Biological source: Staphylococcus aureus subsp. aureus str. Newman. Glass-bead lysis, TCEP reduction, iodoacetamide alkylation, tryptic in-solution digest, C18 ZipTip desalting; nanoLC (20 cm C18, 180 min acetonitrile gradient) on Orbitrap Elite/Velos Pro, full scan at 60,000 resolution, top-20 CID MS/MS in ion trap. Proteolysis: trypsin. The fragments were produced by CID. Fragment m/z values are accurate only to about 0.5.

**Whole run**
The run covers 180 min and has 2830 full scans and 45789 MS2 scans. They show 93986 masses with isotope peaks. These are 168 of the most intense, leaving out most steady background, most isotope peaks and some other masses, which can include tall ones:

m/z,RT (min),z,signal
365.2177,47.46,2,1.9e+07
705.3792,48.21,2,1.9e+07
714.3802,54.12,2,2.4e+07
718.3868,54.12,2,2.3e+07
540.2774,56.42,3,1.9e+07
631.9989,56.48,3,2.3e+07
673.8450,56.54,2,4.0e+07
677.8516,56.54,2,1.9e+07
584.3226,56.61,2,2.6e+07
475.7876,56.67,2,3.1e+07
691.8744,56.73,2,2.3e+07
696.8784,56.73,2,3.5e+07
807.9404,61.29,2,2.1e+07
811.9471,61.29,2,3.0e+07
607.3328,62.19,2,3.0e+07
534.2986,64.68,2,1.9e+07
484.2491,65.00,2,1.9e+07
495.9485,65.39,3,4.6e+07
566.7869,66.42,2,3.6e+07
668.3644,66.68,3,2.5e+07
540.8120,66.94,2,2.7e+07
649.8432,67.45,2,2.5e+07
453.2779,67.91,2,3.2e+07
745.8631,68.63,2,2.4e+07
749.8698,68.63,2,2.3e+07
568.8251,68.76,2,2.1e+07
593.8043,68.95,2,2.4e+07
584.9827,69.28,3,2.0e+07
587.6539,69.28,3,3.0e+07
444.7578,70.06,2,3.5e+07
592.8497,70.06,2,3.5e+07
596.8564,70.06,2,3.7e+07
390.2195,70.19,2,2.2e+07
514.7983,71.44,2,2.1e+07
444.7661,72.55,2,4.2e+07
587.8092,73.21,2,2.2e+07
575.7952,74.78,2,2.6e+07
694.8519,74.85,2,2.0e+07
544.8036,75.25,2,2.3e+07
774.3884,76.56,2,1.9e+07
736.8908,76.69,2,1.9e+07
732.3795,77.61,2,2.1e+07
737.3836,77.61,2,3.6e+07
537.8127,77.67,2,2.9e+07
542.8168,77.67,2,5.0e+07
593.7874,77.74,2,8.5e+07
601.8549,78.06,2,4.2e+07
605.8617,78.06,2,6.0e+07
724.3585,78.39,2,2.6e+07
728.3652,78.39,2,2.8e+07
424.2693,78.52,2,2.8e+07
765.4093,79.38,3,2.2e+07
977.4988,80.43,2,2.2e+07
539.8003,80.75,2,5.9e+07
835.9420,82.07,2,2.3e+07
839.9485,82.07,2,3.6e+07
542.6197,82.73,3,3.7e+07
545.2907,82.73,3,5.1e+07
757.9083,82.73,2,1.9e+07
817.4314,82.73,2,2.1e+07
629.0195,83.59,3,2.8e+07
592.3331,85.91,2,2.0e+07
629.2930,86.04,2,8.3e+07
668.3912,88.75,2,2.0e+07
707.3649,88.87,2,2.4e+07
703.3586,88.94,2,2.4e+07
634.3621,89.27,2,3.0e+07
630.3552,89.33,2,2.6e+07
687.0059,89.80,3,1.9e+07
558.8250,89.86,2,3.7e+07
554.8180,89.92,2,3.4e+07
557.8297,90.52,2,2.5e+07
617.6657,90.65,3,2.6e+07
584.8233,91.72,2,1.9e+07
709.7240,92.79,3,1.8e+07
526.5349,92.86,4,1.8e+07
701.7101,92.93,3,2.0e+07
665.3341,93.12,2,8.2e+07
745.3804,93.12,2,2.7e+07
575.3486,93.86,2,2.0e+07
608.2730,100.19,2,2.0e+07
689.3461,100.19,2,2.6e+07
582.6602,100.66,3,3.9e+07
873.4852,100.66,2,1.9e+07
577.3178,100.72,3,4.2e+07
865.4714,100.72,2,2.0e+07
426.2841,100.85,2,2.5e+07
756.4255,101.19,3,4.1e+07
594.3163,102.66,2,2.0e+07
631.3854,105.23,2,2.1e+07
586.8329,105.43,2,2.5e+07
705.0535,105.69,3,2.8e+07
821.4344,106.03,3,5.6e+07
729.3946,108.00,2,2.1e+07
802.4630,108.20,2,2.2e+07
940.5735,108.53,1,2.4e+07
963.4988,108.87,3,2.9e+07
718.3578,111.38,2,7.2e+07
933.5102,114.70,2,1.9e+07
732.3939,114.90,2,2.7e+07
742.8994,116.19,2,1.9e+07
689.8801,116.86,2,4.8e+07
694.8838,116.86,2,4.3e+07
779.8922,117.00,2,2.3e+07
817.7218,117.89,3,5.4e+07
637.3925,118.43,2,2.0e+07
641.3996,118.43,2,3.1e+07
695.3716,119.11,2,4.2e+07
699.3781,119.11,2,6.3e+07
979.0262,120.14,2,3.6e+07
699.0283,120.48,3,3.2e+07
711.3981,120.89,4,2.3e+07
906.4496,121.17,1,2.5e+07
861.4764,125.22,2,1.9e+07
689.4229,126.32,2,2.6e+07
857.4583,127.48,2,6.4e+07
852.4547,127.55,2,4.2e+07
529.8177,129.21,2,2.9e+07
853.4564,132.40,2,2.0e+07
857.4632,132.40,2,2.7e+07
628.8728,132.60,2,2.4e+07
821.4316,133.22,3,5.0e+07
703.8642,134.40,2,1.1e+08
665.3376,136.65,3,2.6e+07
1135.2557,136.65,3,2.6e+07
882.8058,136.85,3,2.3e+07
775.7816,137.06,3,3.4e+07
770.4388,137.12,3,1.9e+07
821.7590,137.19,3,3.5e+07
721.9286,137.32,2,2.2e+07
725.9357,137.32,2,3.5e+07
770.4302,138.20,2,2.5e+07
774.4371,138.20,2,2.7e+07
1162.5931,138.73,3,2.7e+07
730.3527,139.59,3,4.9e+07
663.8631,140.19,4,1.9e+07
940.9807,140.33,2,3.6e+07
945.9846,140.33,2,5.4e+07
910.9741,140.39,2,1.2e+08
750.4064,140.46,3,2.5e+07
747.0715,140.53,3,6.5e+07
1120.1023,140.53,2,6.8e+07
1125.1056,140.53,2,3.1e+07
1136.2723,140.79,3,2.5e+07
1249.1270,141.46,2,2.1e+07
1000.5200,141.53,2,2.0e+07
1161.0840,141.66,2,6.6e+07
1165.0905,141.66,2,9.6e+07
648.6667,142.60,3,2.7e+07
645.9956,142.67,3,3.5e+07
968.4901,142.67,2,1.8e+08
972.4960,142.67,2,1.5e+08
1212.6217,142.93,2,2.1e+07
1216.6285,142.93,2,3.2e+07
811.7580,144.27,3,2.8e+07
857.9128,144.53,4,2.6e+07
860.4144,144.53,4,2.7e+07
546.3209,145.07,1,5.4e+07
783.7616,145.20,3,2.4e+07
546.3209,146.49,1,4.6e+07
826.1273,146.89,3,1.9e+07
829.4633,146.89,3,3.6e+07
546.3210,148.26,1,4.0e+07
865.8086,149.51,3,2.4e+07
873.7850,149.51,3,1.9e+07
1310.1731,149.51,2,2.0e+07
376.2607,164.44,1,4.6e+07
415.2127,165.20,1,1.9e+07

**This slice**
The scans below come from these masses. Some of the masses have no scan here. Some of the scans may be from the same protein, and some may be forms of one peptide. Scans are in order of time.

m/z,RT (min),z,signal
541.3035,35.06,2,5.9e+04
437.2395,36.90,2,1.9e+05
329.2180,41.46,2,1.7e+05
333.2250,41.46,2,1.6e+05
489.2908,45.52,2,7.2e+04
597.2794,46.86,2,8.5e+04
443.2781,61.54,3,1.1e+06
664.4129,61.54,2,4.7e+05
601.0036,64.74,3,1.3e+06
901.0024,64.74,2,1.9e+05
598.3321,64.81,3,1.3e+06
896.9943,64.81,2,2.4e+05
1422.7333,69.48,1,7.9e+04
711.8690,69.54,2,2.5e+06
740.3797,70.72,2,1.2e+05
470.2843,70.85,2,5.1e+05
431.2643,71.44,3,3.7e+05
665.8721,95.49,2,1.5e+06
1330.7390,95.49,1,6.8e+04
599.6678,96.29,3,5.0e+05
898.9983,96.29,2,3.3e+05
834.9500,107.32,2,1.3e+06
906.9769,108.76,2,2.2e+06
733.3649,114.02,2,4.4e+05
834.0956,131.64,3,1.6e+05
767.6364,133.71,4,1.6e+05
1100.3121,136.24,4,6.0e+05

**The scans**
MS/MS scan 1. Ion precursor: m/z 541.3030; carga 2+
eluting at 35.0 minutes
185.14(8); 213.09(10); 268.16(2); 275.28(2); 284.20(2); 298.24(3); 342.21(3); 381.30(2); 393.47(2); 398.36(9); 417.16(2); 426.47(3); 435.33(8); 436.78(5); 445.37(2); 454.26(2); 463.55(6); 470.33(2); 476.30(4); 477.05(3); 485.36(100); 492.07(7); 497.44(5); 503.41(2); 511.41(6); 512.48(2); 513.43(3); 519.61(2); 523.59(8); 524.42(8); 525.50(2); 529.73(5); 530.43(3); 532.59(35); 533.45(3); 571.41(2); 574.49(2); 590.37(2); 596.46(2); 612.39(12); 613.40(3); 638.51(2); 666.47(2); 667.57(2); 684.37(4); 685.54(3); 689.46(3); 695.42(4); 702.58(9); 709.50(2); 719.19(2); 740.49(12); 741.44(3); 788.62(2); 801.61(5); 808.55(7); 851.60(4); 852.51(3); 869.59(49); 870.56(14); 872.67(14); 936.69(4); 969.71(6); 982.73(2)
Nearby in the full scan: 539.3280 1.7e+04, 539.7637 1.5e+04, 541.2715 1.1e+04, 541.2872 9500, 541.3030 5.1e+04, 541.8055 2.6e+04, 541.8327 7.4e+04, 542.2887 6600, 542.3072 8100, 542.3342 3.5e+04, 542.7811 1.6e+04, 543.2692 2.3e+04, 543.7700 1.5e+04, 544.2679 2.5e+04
Peaks accounted for: 185.14 (a(2)); 213.09 (b(2)); 342.21 (b(3)); 398.36 (y(3)); 435.33 (y(7)^2+); 470.33 (b(4)); 511.41 (y(4)); 512.48 (y(4) isotope); 532.59 (parent-H2O^2+); 571.41 (b(5)); 612.39 (y(5)); 613.40 (y(5) isotope); 684.37 (b(6)); 740.49 (y(6)); 741.44 (y(6) isotope); 851.60 (y(7)-H2O); 869.59 (y(7)); 870.56 (y(7) isotope)
Best match: VIEQTINEK(+8.01)
Match confidence: very strong

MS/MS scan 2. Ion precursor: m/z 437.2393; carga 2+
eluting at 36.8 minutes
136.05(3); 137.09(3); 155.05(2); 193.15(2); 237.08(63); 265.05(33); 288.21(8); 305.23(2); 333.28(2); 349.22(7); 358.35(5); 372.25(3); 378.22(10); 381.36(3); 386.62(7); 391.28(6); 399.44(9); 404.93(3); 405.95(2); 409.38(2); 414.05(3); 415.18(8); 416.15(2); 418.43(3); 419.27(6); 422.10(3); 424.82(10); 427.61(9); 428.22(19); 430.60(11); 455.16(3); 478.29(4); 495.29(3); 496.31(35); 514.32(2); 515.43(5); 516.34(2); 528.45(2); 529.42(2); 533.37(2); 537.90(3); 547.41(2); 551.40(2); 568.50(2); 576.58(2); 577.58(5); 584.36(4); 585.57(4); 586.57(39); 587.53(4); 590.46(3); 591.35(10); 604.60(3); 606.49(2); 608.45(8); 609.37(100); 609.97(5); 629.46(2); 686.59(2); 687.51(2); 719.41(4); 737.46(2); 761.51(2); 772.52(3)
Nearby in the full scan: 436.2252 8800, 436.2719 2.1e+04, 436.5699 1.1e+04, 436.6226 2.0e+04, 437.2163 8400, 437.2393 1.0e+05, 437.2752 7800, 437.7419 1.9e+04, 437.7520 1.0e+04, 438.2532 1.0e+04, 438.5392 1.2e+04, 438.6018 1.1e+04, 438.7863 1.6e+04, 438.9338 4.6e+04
Peaks accounted for: 136.05 (Y immonium); 237.08 (a(2)); 265.05 (b(2)); 349.22 (y(3)); 378.22 (b(3)); 428.22 (parent-H2O^2+); 478.29 (y(4)-H2O); 496.31 (y(4)); 591.35 (y(5)-H2O); 609.37 (y(5)); 719.41 (b(6)); 772.52 (y(6))
Best match: TYIFGHK(+8.01)
Match confidence: very strong

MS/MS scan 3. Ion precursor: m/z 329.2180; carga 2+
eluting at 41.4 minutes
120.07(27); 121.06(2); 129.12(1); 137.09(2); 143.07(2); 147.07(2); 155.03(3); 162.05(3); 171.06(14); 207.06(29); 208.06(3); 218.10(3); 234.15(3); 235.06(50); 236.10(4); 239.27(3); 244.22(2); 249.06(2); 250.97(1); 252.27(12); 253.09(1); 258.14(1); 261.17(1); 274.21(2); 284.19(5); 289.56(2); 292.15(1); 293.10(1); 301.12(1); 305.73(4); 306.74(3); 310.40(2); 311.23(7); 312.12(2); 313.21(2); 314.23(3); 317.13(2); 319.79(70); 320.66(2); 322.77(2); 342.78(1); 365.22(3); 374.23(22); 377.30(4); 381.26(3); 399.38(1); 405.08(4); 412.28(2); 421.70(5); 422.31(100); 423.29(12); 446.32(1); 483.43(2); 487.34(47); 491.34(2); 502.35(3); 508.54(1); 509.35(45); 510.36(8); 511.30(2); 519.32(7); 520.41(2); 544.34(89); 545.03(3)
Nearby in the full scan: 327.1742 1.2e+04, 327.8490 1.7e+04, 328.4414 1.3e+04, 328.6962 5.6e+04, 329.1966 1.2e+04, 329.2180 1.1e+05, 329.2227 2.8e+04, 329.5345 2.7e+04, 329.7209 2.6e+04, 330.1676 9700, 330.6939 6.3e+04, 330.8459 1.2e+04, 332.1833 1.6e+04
Peaks accounted for: 143.07 (a(2)); 147.07 (y(1)); 171.06 (b(2)); 218.10 (y(2)); 284.19 (b(3)); 319.79 (parent-H2O^2+); 374.23 (y(4)); 422.31 (b(5)-H2O); 423.29 (b(5)-H2O isotope); 487.34 (y(5)); 544.34 (y(6))
Best match: IGLGVAK
Match confidence: very strong

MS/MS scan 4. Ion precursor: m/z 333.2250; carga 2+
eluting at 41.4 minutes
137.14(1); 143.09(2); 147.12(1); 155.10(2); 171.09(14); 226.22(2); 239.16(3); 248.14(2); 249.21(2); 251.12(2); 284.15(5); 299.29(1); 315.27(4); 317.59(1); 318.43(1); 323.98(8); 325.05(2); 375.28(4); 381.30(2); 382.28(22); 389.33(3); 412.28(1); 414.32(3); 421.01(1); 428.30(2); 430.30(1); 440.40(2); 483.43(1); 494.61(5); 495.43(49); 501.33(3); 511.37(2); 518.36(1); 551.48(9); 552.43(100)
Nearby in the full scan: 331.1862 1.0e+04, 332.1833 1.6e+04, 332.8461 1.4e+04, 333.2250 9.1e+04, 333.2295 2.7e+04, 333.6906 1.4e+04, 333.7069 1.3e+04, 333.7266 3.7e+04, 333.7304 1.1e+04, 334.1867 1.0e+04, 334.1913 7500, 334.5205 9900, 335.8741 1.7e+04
Compared with scan 3, the neutral mass is about 8.01 Da heavier. Shared peaks include that scan's b(2) and b(3). Moved by the same mass: that scan's y(2) to 226.22, y(4) to 382.28, y(5) to 495.43, y(6) to 552.43.
Peaks accounted for: 143.09 (a(2)); 171.09 (b(2)); 226.22 (y(2)); 248.14 (y(5)^2+); 284.15 (b(3)); 382.28 (y(4)); 495.43 (y(5)); 552.43 (y(6))
Best match: IGLGVAK(+8.01)
Match confidence: very strong

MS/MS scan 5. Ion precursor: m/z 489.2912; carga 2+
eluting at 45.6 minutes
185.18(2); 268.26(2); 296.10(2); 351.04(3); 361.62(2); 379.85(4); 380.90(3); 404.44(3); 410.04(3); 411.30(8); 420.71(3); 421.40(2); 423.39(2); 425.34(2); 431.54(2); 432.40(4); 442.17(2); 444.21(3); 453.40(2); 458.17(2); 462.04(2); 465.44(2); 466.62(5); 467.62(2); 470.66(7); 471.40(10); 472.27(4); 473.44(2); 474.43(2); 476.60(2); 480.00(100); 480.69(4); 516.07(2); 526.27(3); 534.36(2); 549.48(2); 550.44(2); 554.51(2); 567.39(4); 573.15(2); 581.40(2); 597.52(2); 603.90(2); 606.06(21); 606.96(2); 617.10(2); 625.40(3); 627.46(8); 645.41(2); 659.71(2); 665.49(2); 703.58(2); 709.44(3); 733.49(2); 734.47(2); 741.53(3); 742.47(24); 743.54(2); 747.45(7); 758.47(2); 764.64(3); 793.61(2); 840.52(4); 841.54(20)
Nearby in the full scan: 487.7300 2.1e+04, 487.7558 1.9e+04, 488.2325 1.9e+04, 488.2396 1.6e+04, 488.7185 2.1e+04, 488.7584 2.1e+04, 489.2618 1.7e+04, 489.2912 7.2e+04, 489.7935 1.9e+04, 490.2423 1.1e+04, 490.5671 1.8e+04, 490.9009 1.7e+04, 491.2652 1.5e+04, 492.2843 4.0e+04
Peaks accounted for: 185.18 (y(1)); 411.30 (y(3)); 421.40 (y(7)^2+); 480.00 (parent-H2O^2+); 567.39 (b(5)); 627.46 (y(5)); 742.47 (y(6)); 743.54 (y(6) isotope); 841.54 (y(7))
Best match: K(+8.01)VDTDILR(+10.01)
Match confidence: very strong

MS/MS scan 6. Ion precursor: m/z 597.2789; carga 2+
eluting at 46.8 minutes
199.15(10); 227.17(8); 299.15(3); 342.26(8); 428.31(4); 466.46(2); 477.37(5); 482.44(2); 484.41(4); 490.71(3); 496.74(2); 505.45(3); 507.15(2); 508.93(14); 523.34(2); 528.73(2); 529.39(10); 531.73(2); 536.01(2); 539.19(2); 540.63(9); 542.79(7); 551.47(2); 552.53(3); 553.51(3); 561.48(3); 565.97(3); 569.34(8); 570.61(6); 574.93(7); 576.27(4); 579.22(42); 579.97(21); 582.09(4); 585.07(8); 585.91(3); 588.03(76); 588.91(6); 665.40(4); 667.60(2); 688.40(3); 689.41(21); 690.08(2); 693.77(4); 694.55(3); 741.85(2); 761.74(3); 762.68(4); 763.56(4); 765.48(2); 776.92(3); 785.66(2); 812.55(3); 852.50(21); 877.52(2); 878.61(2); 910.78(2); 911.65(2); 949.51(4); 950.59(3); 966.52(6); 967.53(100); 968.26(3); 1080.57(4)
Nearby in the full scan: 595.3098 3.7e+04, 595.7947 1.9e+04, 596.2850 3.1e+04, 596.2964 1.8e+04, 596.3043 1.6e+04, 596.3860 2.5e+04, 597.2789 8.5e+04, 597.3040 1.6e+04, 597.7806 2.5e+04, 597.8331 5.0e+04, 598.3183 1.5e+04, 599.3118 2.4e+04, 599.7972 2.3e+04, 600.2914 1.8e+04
Peaks accounted for: 199.15 (a(2)); 227.17 (b(2)); 299.15 (y(2)); 342.26 (b(3)); 428.31 (y(3)); 477.37 (a(4)); 505.45 (b(4)); 529.39 (y(4)); 540.63 (y(8)^2+); 588.03 (parent-H2O^2+); 665.40 (b(5)); 689.41 (y(5)); 852.50 (y(6)); 877.52 (b(7)-H2O); 949.51 (y(7)-H2O); 967.53 (y(7)); 1080.57 (y(8))
Best match: IIDYC(+57.02)TENR(+10.01)
Match confidence: very strong

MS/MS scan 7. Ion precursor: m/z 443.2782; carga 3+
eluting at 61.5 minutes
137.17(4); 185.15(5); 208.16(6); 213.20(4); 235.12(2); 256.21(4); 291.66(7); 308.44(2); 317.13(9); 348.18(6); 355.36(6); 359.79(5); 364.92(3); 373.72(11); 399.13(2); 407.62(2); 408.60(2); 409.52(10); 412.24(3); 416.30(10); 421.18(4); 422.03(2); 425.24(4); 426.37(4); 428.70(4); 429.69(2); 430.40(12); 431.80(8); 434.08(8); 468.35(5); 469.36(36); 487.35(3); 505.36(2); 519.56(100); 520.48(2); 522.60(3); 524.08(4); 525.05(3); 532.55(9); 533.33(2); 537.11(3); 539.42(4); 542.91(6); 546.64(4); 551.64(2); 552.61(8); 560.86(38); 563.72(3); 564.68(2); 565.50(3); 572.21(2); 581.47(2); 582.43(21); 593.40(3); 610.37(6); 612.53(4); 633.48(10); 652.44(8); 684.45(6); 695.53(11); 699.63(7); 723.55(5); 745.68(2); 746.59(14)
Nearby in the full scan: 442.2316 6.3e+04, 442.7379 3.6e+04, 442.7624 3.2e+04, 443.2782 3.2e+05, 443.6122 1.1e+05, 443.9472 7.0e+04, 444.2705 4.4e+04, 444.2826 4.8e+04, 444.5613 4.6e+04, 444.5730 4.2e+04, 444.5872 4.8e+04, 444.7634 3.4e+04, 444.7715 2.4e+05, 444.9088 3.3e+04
Peaks accounted for: 185.15 (y(1)); 208.16 (b(2)); 256.21 (y(2)); 317.13 (b(6)^2+); 355.36 (y(3)); 373.72 (b(7)^2+); 430.40 (b(8)^2+); 469.36 (y(4)); 505.36 (b(5)); 560.86 (y(10)^2+); 582.43 (y(5)); 633.48 (b(6)); 695.53 (y(6)); 746.59 (b(7))
Best match: AK(+8.01)PSLQIINVAR(+10.01)
Match confidence: very strong

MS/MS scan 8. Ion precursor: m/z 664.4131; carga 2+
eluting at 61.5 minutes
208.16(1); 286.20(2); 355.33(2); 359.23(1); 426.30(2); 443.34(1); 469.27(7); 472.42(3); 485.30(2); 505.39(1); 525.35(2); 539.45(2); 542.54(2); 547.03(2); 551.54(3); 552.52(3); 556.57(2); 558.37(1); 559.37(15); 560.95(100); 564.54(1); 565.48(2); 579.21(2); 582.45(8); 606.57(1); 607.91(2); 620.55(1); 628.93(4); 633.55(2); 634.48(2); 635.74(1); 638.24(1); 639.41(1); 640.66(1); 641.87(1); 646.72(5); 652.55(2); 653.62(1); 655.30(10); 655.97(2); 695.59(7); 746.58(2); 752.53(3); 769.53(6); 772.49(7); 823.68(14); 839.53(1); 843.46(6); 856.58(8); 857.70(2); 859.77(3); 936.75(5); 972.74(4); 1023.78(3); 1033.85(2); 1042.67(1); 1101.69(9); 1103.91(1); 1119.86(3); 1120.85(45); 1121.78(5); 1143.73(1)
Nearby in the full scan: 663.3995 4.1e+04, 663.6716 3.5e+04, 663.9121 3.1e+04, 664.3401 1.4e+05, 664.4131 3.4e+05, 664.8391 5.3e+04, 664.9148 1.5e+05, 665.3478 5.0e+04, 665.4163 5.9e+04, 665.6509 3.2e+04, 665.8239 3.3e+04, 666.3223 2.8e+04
The same neutral mass as scan 7, at another charge and at about the same time. Recurring here: that scan's y(5), y(6) and y(10)^2+.
Peaks accounted for: 560.95 (y(10)^2+); 582.45 (y(5)); 655.30 (parent-H2O^2+); 695.59 (y(6)); 823.68 (y(7)); 859.77 (b(8)); 936.75 (y(8)); 1023.78 (y(9)); 1120.85 (y(10)); 1121.78 (y(10) isotope)
Best match: AK(+8.01)PSLQIINVAR(+10.01)
Match confidence: very strong

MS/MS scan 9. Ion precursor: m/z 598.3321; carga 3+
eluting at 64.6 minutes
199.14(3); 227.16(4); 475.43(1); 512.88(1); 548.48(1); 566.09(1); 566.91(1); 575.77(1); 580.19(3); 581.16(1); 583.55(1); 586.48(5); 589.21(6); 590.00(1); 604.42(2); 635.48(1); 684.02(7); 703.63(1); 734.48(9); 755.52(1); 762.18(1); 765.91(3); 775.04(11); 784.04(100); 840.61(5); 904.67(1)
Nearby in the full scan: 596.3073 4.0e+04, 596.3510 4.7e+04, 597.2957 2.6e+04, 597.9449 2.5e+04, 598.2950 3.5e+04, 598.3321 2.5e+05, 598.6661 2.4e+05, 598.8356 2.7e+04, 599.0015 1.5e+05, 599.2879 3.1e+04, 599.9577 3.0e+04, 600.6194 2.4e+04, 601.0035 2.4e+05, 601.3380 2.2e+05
Peaks accounted for: 199.14 (a(2)); 227.16 (b(2)); 684.02 (y(13)^2+); 734.48 (y(14)^2+); 775.04 (y(15)-H2O^2+); 784.04 (y(15)^2+); 840.61 (y(16)^2+)
Best match: IIVTPHLGASTVEAQEK
Match confidence: very strong

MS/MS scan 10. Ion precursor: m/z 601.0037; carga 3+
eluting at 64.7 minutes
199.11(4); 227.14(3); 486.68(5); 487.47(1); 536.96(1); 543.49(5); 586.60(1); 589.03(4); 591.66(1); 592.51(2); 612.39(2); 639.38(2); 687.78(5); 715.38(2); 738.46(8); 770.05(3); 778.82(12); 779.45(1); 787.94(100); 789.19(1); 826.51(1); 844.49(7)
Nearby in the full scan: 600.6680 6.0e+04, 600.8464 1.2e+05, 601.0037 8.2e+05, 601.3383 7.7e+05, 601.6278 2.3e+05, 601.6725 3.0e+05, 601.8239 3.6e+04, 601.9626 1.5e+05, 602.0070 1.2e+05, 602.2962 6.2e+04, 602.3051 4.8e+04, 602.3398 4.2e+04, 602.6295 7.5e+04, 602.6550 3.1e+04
Relative to scan 9, the neutral mass is about 8.01 Da heavier. Recurring here: scan 9's b(2). Moved by the same mass, divided by the ion's charge: that scan's y(13)^2+ to 687.78, y(14)^2+ to 738.46, y(15)^2+ to 787.94, y(16)^2+ to 844.49.
Peaks accounted for: 199.11 (a(2)); 227.14 (b(2)); 687.78 (y(13)^2+); 738.46 (y(14)^2+); 778.82 (y(15)-H2O^2+); 787.94 (y(15)^2+); 844.49 (y(16)^2+)
Best match: IIVTPHLGASTVEAQEK(+8.01)
Match confidence: strong

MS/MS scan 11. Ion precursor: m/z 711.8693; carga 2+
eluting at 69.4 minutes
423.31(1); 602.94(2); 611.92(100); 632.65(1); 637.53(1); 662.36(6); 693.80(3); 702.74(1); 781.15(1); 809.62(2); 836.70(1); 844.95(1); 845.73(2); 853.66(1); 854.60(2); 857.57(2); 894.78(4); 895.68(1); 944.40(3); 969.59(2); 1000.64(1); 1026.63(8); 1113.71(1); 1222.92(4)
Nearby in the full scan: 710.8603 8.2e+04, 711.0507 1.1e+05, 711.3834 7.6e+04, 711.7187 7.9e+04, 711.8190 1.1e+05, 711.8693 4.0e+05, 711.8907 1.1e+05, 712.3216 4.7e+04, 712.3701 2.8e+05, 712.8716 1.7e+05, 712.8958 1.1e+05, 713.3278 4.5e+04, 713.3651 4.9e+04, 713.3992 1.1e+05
Peaks accounted for: 602.94 (y(11)-H2O^2+); 611.92 (y(11)^2+); 637.53 (y(5)); 969.59 (y(8)); 1000.64 (b(10)); 1026.63 (y(9)); 1113.71 (b(11)); 1222.92 (y(11))
Best match: AEPVGC(+57.02)TATILYK
Match confidence: very strong

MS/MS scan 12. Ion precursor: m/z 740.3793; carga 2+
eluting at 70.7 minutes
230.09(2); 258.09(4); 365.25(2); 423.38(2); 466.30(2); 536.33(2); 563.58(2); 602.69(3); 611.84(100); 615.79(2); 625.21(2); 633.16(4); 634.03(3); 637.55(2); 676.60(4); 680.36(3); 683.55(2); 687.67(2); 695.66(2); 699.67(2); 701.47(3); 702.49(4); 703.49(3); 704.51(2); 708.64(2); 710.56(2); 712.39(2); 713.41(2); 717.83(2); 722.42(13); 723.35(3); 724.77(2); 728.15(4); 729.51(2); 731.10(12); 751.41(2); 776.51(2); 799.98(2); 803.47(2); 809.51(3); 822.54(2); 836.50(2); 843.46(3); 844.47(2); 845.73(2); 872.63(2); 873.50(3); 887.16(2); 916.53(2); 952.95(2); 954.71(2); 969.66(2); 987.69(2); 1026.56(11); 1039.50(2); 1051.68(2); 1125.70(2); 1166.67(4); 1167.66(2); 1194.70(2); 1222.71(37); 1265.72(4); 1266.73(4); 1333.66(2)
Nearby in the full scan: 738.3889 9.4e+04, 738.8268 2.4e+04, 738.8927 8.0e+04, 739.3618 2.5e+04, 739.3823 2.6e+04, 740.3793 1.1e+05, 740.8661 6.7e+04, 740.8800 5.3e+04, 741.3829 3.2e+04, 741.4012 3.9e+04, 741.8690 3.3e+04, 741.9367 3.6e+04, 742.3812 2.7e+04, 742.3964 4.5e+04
Against scan 11, this peptide measures about 57.02 Da heavier. The peaks in common include that scan's y(8), y(9), y(11) and y(11)^2+.
Peaks accounted for: 258.09 (b(2)); 423.38 (y(3)); 563.58 (y(10)^2+); 611.84 (y(11)^2+); 676.60 (y(12)^2+); 731.10 (parent-H2O^2+); 809.51 (y(7)); 843.46 (b(8)); 916.53 (a(9)); 969.66 (y(8)); 1026.56 (y(9)); 1039.50 (b(10)-H2O); 1125.70 (y(10)); 1222.71 (y(11))
Best match: (+57.02)-AEPVGC(+57.02)TATILYK
Match confidence: moderate

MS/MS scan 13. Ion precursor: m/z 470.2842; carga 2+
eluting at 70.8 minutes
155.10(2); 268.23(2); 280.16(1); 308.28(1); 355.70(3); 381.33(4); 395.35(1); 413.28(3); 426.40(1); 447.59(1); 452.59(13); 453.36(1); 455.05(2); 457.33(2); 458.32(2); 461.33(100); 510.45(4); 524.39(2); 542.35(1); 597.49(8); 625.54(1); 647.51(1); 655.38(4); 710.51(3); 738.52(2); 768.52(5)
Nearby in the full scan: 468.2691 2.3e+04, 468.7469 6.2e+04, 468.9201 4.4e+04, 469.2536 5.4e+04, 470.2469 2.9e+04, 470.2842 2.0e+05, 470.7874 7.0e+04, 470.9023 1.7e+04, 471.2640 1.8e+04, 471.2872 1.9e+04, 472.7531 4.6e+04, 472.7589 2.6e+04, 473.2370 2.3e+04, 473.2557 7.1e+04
Peaks accounted for: 268.23 (y(2)); 355.70 (y(6)^2+); 381.33 (y(3)); 413.28 (b(4)-NH3); 461.33 (parent-H2O^2+); 510.45 (y(4)); 597.49 (y(5)); 655.38 (b(6)-NH3); 710.51 (y(6)); 768.52 (b(7)-NH3)
Best match: QTLSEILK(+8.01)
Match confidence: very strong

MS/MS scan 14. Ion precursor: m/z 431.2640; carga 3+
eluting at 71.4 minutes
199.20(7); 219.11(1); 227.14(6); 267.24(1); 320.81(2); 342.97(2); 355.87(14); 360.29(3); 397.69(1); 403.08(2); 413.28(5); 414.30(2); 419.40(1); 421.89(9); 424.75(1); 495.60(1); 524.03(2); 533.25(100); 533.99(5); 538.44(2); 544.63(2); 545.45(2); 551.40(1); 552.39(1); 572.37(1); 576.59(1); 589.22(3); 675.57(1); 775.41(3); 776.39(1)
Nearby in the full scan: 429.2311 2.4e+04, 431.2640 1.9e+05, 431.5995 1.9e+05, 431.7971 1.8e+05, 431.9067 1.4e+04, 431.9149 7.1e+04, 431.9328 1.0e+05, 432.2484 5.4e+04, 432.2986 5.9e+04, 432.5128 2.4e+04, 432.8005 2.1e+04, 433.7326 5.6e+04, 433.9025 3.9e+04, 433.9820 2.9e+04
Peaks accounted for: 227.14 (b(2)); 355.87 (y(9)^3+ or b(6)^2+); 533.25 (y(9)^2+); 545.45 (b(10)-H2O^2+)
Best match: IIPSYHALIVR(+10.01)
Match confidence: very weak

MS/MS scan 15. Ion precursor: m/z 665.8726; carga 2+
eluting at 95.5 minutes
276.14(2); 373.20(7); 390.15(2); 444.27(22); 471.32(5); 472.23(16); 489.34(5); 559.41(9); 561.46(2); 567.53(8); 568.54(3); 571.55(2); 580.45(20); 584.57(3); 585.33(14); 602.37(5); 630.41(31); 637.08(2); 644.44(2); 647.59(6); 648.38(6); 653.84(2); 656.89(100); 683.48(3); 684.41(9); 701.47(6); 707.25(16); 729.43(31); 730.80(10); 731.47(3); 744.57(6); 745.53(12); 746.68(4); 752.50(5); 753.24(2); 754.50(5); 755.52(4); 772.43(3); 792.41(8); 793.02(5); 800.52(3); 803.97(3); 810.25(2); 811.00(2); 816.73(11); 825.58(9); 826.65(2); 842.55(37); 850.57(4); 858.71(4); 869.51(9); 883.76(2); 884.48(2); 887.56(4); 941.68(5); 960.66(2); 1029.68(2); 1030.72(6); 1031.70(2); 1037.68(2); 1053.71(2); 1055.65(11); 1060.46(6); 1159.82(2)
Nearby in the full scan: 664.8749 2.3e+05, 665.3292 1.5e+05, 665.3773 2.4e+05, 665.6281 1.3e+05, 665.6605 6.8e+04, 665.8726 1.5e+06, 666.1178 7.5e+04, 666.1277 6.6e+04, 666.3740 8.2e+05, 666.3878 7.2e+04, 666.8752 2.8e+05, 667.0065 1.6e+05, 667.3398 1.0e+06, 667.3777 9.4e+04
Peaks accounted for: 276.14 (b(2)); 373.20 (b(3)-NH3); 390.15 (b(3)); 444.27 (y(4)); 472.23 (b(4)-NH3); 489.34 (b(4)); 559.41 (y(5)); 585.33 (b(5)-NH3); 602.37 (b(5)); 630.41 (y(6)); 656.89 (parent-H2O^2+); 683.48 (b(6)-H2O); 684.41 (b(6)-NH3); 701.47 (b(6)); 729.43 (y(7)); 754.50 (b(7)-H2O); 772.43 (b(7)); 825.58 (y(8)-NH3); 826.65 (y(8)-NH3 isotope); 842.55 (y(8)); 869.51 (b(8)-H2O); 887.56 (b(8)); 941.68 (y(9)); 1037.68 (y(10)-H2O); 1055.65 (y(10))
Best match: QFNVLVADPISK
Match confidence: very strong

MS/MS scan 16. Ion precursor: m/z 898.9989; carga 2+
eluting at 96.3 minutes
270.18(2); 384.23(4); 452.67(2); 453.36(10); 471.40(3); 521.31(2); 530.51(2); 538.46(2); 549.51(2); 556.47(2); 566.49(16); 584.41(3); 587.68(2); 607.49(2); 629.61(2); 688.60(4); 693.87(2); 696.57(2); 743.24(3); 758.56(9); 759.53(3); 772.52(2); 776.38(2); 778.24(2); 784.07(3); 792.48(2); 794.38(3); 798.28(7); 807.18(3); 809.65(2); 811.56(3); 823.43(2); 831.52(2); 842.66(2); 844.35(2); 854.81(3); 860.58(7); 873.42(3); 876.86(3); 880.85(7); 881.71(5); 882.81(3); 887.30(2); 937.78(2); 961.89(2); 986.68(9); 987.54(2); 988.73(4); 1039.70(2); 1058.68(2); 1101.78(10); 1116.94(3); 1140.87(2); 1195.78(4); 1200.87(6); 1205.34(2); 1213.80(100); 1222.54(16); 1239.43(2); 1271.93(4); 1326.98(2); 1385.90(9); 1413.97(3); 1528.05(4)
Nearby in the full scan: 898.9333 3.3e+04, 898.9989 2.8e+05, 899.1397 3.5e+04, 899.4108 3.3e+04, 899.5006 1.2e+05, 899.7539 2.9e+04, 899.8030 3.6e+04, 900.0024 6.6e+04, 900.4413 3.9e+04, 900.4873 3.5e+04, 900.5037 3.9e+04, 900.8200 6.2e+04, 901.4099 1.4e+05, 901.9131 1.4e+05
Peaks accounted for: 530.51 (y(4)); 696.57 (b(7)); 743.24 (y(13)^2+); 758.56 (y(6)); 759.53 (y(6) isotope); 807.18 (y(14)^2+); 811.56 (b(8)); 842.66 (y(15)^2+); 986.68 (y(8)); 987.54 (y(8) isotope); 1039.70 (b(10)); 1101.78 (y(9)); 1200.87 (y(10)); 1271.93 (y(11)); 1385.90 (y(12))
Best match: IAQVNAVDLDEVLNRK
Match confidence: very strong

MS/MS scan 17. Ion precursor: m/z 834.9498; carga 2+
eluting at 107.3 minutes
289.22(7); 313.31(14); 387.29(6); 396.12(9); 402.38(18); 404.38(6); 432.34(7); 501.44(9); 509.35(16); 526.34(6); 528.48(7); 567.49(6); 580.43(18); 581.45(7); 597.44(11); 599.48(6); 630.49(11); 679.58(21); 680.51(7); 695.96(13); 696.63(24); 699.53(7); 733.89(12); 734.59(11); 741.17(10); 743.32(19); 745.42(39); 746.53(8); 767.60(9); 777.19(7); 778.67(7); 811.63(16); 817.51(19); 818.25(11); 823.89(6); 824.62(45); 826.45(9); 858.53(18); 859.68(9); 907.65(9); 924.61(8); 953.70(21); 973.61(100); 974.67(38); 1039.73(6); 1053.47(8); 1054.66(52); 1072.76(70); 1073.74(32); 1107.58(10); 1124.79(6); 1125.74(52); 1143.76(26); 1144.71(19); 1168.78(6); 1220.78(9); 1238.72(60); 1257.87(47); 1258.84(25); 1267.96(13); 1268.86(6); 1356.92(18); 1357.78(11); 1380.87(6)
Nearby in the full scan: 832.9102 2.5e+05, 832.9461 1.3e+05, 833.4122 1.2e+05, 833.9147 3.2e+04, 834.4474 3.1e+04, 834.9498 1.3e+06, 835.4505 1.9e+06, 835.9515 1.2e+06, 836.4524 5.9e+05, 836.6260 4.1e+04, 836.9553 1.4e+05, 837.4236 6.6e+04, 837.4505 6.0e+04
Relative to scan 16, the neutral mass is about 128.10 Da lighter. Recurring here: that scan's b(7), b(8) and b(10). Shifted by that mass: that scan's y(4) to 402.38 (y(3) here), y(6) to 630.49 (y(5) here), y(8) to 858.53 (y(7) here), y(9) to 973.61 (y(8) here), y(10) to 1072.76 (y(9) here).
Peaks accounted for: 289.22 (y(2)); 313.31 (b(3)); 402.38 (y(3)); 501.44 (y(4)); 509.35 (b(5)-NH3); 526.34 (b(5)); 580.43 (b(6)-NH3); 581.45 (b(6)-NH3 isotope); 597.44 (b(6)); 630.49 (y(5)); 696.63 (b(7)); 743.32 (y(13)^2+); 745.42 (y(6)); 746.53 (y(6) isotope); 778.67 (y(14)^2+); 811.63 (b(8)); 858.53 (y(7)); 859.68 (y(7) isotope); 907.65 (b(9)-NH3); 924.61 (b(9)); 973.61 (y(8)); 974.67 (y(8) isotope); 1039.73 (b(10)); 1072.76 (y(9)); 1073.74 (y(9) isotope); 1143.76 (y(10)); 1144.71 (y(10) isotope); 1168.78 (b(11)); 1257.87 (y(11)); 1258.84 (y(11) isotope); 1356.92 (y(12)); 1357.78 (y(12) isotope); 1380.87 (b(13))
Best match: IAQVNAVDLDEVLNR
Match confidence: very strong

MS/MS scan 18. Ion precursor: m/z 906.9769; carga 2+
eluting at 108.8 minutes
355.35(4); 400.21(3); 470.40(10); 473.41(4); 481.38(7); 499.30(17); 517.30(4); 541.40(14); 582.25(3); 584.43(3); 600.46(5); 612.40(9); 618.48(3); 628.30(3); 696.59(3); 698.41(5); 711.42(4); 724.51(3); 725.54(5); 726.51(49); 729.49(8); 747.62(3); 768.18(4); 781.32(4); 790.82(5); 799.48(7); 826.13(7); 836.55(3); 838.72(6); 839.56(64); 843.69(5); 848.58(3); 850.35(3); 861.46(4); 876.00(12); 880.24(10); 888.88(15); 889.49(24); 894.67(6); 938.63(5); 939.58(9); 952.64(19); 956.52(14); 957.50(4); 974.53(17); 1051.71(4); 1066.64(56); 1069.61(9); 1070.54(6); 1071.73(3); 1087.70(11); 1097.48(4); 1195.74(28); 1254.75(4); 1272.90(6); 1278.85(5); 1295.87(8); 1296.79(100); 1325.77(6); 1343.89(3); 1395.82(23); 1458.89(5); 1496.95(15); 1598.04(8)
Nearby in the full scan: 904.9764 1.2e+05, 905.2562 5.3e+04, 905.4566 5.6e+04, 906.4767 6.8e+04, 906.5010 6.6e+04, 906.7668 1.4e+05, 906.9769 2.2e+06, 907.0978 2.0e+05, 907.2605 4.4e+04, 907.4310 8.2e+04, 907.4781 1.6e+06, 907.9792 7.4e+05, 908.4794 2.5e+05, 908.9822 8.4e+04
Peaks accounted for: 355.35 (y(3)); 400.21 (b(4)-H2O); 470.40 (y(4)); 499.30 (b(5)-H2O); 517.30 (b(5)); 541.40 (y(5)); 600.46 (b(6)-H2O); 612.40 (y(6)); 618.48 (b(6)); 698.41 (y(13)^2+); 726.51 (y(7)); 729.49 (b(7)-H2O); 799.48 (y(15)^2+); 839.56 (y(8)); 861.46 (b(8)); 952.64 (y(9)); 956.52 (b(9)-H2O); 974.53 (b(9)); 1066.64 (y(10)); 1069.61 (b(10)-H2O); 1087.70 (b(10)); 1195.74 (y(11)); 1254.75 (b(12)-H2O); 1278.85 (y(12)-H2O); 1296.79 (y(12)); 1325.77 (b(13)-H2O); 1343.89 (b(13)); 1395.82 (y(13)); 1458.89 (b(14)); 1496.95 (y(14)); 1598.04 (y(15))
Best match: SQTTVTENIINAADSLK(+8.01)
Match confidence: very strong

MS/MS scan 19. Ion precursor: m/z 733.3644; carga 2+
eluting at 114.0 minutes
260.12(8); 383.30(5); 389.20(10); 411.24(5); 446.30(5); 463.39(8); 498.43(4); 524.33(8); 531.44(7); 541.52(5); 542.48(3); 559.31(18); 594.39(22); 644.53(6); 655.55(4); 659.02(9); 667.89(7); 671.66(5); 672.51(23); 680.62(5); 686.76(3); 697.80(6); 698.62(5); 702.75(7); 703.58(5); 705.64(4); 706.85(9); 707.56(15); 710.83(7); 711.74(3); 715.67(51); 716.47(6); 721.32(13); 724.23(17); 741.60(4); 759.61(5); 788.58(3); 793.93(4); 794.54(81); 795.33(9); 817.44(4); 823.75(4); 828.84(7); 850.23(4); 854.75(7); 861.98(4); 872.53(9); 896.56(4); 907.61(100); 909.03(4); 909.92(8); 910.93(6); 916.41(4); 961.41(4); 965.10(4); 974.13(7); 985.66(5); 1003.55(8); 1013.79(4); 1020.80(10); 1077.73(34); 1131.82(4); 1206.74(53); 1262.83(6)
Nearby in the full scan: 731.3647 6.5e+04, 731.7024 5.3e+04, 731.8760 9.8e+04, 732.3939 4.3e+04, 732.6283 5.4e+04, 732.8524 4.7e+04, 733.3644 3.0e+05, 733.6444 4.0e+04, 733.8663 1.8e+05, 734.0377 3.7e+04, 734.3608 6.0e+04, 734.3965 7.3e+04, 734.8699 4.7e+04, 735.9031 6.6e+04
Peaks accounted for: 260.12 (b(2)); 389.20 (b(3)); 463.39 (y(4)); 531.44 (a(5)); 559.31 (b(5)); 594.39 (y(5)); 659.02 (y(12)-H2O^2+); 672.51 (b(6)); 707.56 (y(6)); 724.23 (parent-H2O^2+); 741.60 (b(7)-H2O); 759.61 (b(7)); 794.54 (y(7)); 872.53 (b(8)); 907.61 (y(8)); 985.66 (b(9)-H2O); 1003.55 (b(9)); 1020.80 (y(9)); 1077.73 (y(10)); 1131.82 (b(10)); 1206.74 (y(11)); 1262.83 (b(11))
Best match: MQEGIISLMQMGK
Match confidence: very strong

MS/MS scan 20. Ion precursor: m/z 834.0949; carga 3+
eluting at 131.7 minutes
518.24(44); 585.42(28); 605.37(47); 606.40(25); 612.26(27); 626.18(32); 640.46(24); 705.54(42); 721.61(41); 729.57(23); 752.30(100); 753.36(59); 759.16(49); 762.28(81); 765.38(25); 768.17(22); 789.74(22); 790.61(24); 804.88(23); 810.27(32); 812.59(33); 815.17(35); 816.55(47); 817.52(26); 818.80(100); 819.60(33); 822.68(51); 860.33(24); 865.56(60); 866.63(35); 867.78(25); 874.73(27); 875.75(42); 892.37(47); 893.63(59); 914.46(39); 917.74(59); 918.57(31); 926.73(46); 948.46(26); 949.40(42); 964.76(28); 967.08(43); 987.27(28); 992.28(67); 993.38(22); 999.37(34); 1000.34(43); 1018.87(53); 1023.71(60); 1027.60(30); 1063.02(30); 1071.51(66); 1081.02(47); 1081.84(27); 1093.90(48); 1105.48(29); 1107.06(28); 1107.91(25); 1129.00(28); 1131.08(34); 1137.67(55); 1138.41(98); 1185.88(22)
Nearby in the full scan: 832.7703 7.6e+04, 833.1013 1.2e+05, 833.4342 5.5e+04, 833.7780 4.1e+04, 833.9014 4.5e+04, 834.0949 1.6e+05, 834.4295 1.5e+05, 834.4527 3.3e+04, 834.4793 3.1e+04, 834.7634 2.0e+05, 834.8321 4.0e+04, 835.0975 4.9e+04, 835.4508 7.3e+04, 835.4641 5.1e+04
Peaks accounted for: 518.24 (y(6)); 605.37 (y(7)); 606.40 (y(7) isotope); 612.26 (y(12)^2+); 752.30 (y(8)); 753.36 (y(8) isotope); 762.28 (b(12)^2+); 818.80 (b(13)^2+); 865.56 (y(9)); 866.63 (y(9) isotope); 948.46 (b(15)^2+); 992.28 (b(16)^2+); 1027.60 (b(17)^2+); 1137.67 (y(20)^2+)
Best match: IIDYC(+57.02)TENRLPFILFSASGGAR
Match confidence: very strong

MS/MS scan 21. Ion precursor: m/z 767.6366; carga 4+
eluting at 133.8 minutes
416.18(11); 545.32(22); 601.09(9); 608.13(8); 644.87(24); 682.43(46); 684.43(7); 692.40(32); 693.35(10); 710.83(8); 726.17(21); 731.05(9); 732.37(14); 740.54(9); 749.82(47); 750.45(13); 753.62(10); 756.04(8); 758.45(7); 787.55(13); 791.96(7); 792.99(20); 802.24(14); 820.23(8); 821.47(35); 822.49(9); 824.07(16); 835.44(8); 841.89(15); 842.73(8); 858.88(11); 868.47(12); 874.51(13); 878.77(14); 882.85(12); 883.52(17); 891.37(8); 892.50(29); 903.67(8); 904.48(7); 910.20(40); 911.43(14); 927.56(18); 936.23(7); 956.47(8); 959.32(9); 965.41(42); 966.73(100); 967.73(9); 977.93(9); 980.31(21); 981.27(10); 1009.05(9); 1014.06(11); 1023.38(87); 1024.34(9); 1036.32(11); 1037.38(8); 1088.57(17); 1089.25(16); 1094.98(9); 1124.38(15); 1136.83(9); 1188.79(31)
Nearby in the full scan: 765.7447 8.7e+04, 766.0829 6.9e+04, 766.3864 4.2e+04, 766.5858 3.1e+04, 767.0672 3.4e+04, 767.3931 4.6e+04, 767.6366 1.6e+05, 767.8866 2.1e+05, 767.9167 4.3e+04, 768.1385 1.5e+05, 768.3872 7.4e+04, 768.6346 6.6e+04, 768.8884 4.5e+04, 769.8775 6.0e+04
Peaks accounted for: 416.18 (y(3)); 545.32 (y(4)); 682.43 (b(19)^3+); 692.40 (y(5)); 693.35 (y(5) isotope); 731.05 (b(13)^2+); 749.82 (b(21)^3+); 787.55 (b(14)^2+); 821.47 (y(6)); 822.49 (y(6) isotope); 874.51 (b(16)^2+ or y(7)-H2O); 892.50 (y(7)); 910.20 (b(17)^2+); 965.41 (b(26)^3+); 966.73 (b(18)^2+); 1014.06 (b(19)-H2O^2+); 1023.38 (y(8) or b(19)^2+); 1088.57 (b(20)^2+); 1124.38 (b(21)^2+); 1188.79 (b(22)^2+)
Best match: TYIFGHKNPDTDAISSAIIMAEFEQLR
Match confidence: very strong

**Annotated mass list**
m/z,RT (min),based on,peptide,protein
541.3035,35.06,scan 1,VIEQTINEK(+8.01),accD
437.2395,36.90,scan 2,TYIFGHK(+8.01),ppaC
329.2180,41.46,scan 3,IGLGVAK,serA
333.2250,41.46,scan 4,IGLGVAK(+8.01),serA
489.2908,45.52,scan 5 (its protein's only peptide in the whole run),K(+8.01)VDTDILR(+10.01),murT (rests on one peptide)
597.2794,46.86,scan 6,IIDYC(+57.02)TENR(+10.01),accD
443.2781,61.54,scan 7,AK(+8.01)PSLQIINVAR(+10.01),serA
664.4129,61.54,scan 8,AK(+8.01)PSLQIINVAR(+10.01),serA
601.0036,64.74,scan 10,IIVTPHLGASTVEAQEK(+8.01),serA
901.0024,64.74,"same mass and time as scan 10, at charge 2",IIVTPHLGASTVEAQEK(+8.01),serA
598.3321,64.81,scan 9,IIVTPHLGASTVEAQEK,serA
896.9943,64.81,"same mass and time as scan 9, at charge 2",IIVTPHLGASTVEAQEK,serA
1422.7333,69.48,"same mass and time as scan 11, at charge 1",AEPVGC(+57.02)TATILYK,ppaC
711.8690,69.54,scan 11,AEPVGC(+57.02)TATILYK,ppaC
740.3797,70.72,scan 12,(+57.02)-AEPVGC(+57.02)TATILYK (uncertain),"ppaC, if the peptide is right"
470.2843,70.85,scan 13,QTLSEILK(+8.01),accD
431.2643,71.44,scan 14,IIPSYHALIVR(+10.01) (only a guess),"serA, if the peptide is right"
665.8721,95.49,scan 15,QFNVLVADPISK,serA
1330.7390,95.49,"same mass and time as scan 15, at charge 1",QFNVLVADPISK,serA
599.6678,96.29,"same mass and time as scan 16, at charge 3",IAQVNAVDLDEVLNRK,ppaC
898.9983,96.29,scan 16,IAQVNAVDLDEVLNRK,ppaC
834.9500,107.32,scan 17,IAQVNAVDLDEVLNR,ppaC
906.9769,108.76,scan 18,SQTTVTENIINAADSLK(+8.01),serA
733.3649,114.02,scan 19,MQEGIISLMQMGK,accD
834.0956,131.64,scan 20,IIDYC(+57.02)TENRLPFILFSASGGAR,accD
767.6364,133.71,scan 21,TYIFGHKNPDTDAISSAIIMAEFEQLR,ppaC
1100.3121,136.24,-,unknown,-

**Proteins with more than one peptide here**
- Scans 1, 6, 13, 19 and 20: 5 peptides of Acetyl-coenzyme A carboxylase carboxyl transferase subunit beta (accD, A6QHN5). These scans cover residues 148-182, 235-243 and 271-278 of its 285 residues.
- Scans 2, 11, 16, 17 and 21: 5 peptides of Probable manganese-dependent inorganic pyrophosphatase (ppaC, P65752). These scans cover residues 4-30, 113-125 and 216-231 of its 309 residues. Scan 12 may belong here too.
- Scans 3, 4, 7, 8, 9, 10, 15 and 18: 5 peptides of D-3-phosphoglycerate dehydrogenase (serA, A0A0H3KDB7). These scans cover residues 3-14, 53-69, 154-160, 223-234 and 276-292 of its 534 residues. Scan 14 may belong here too.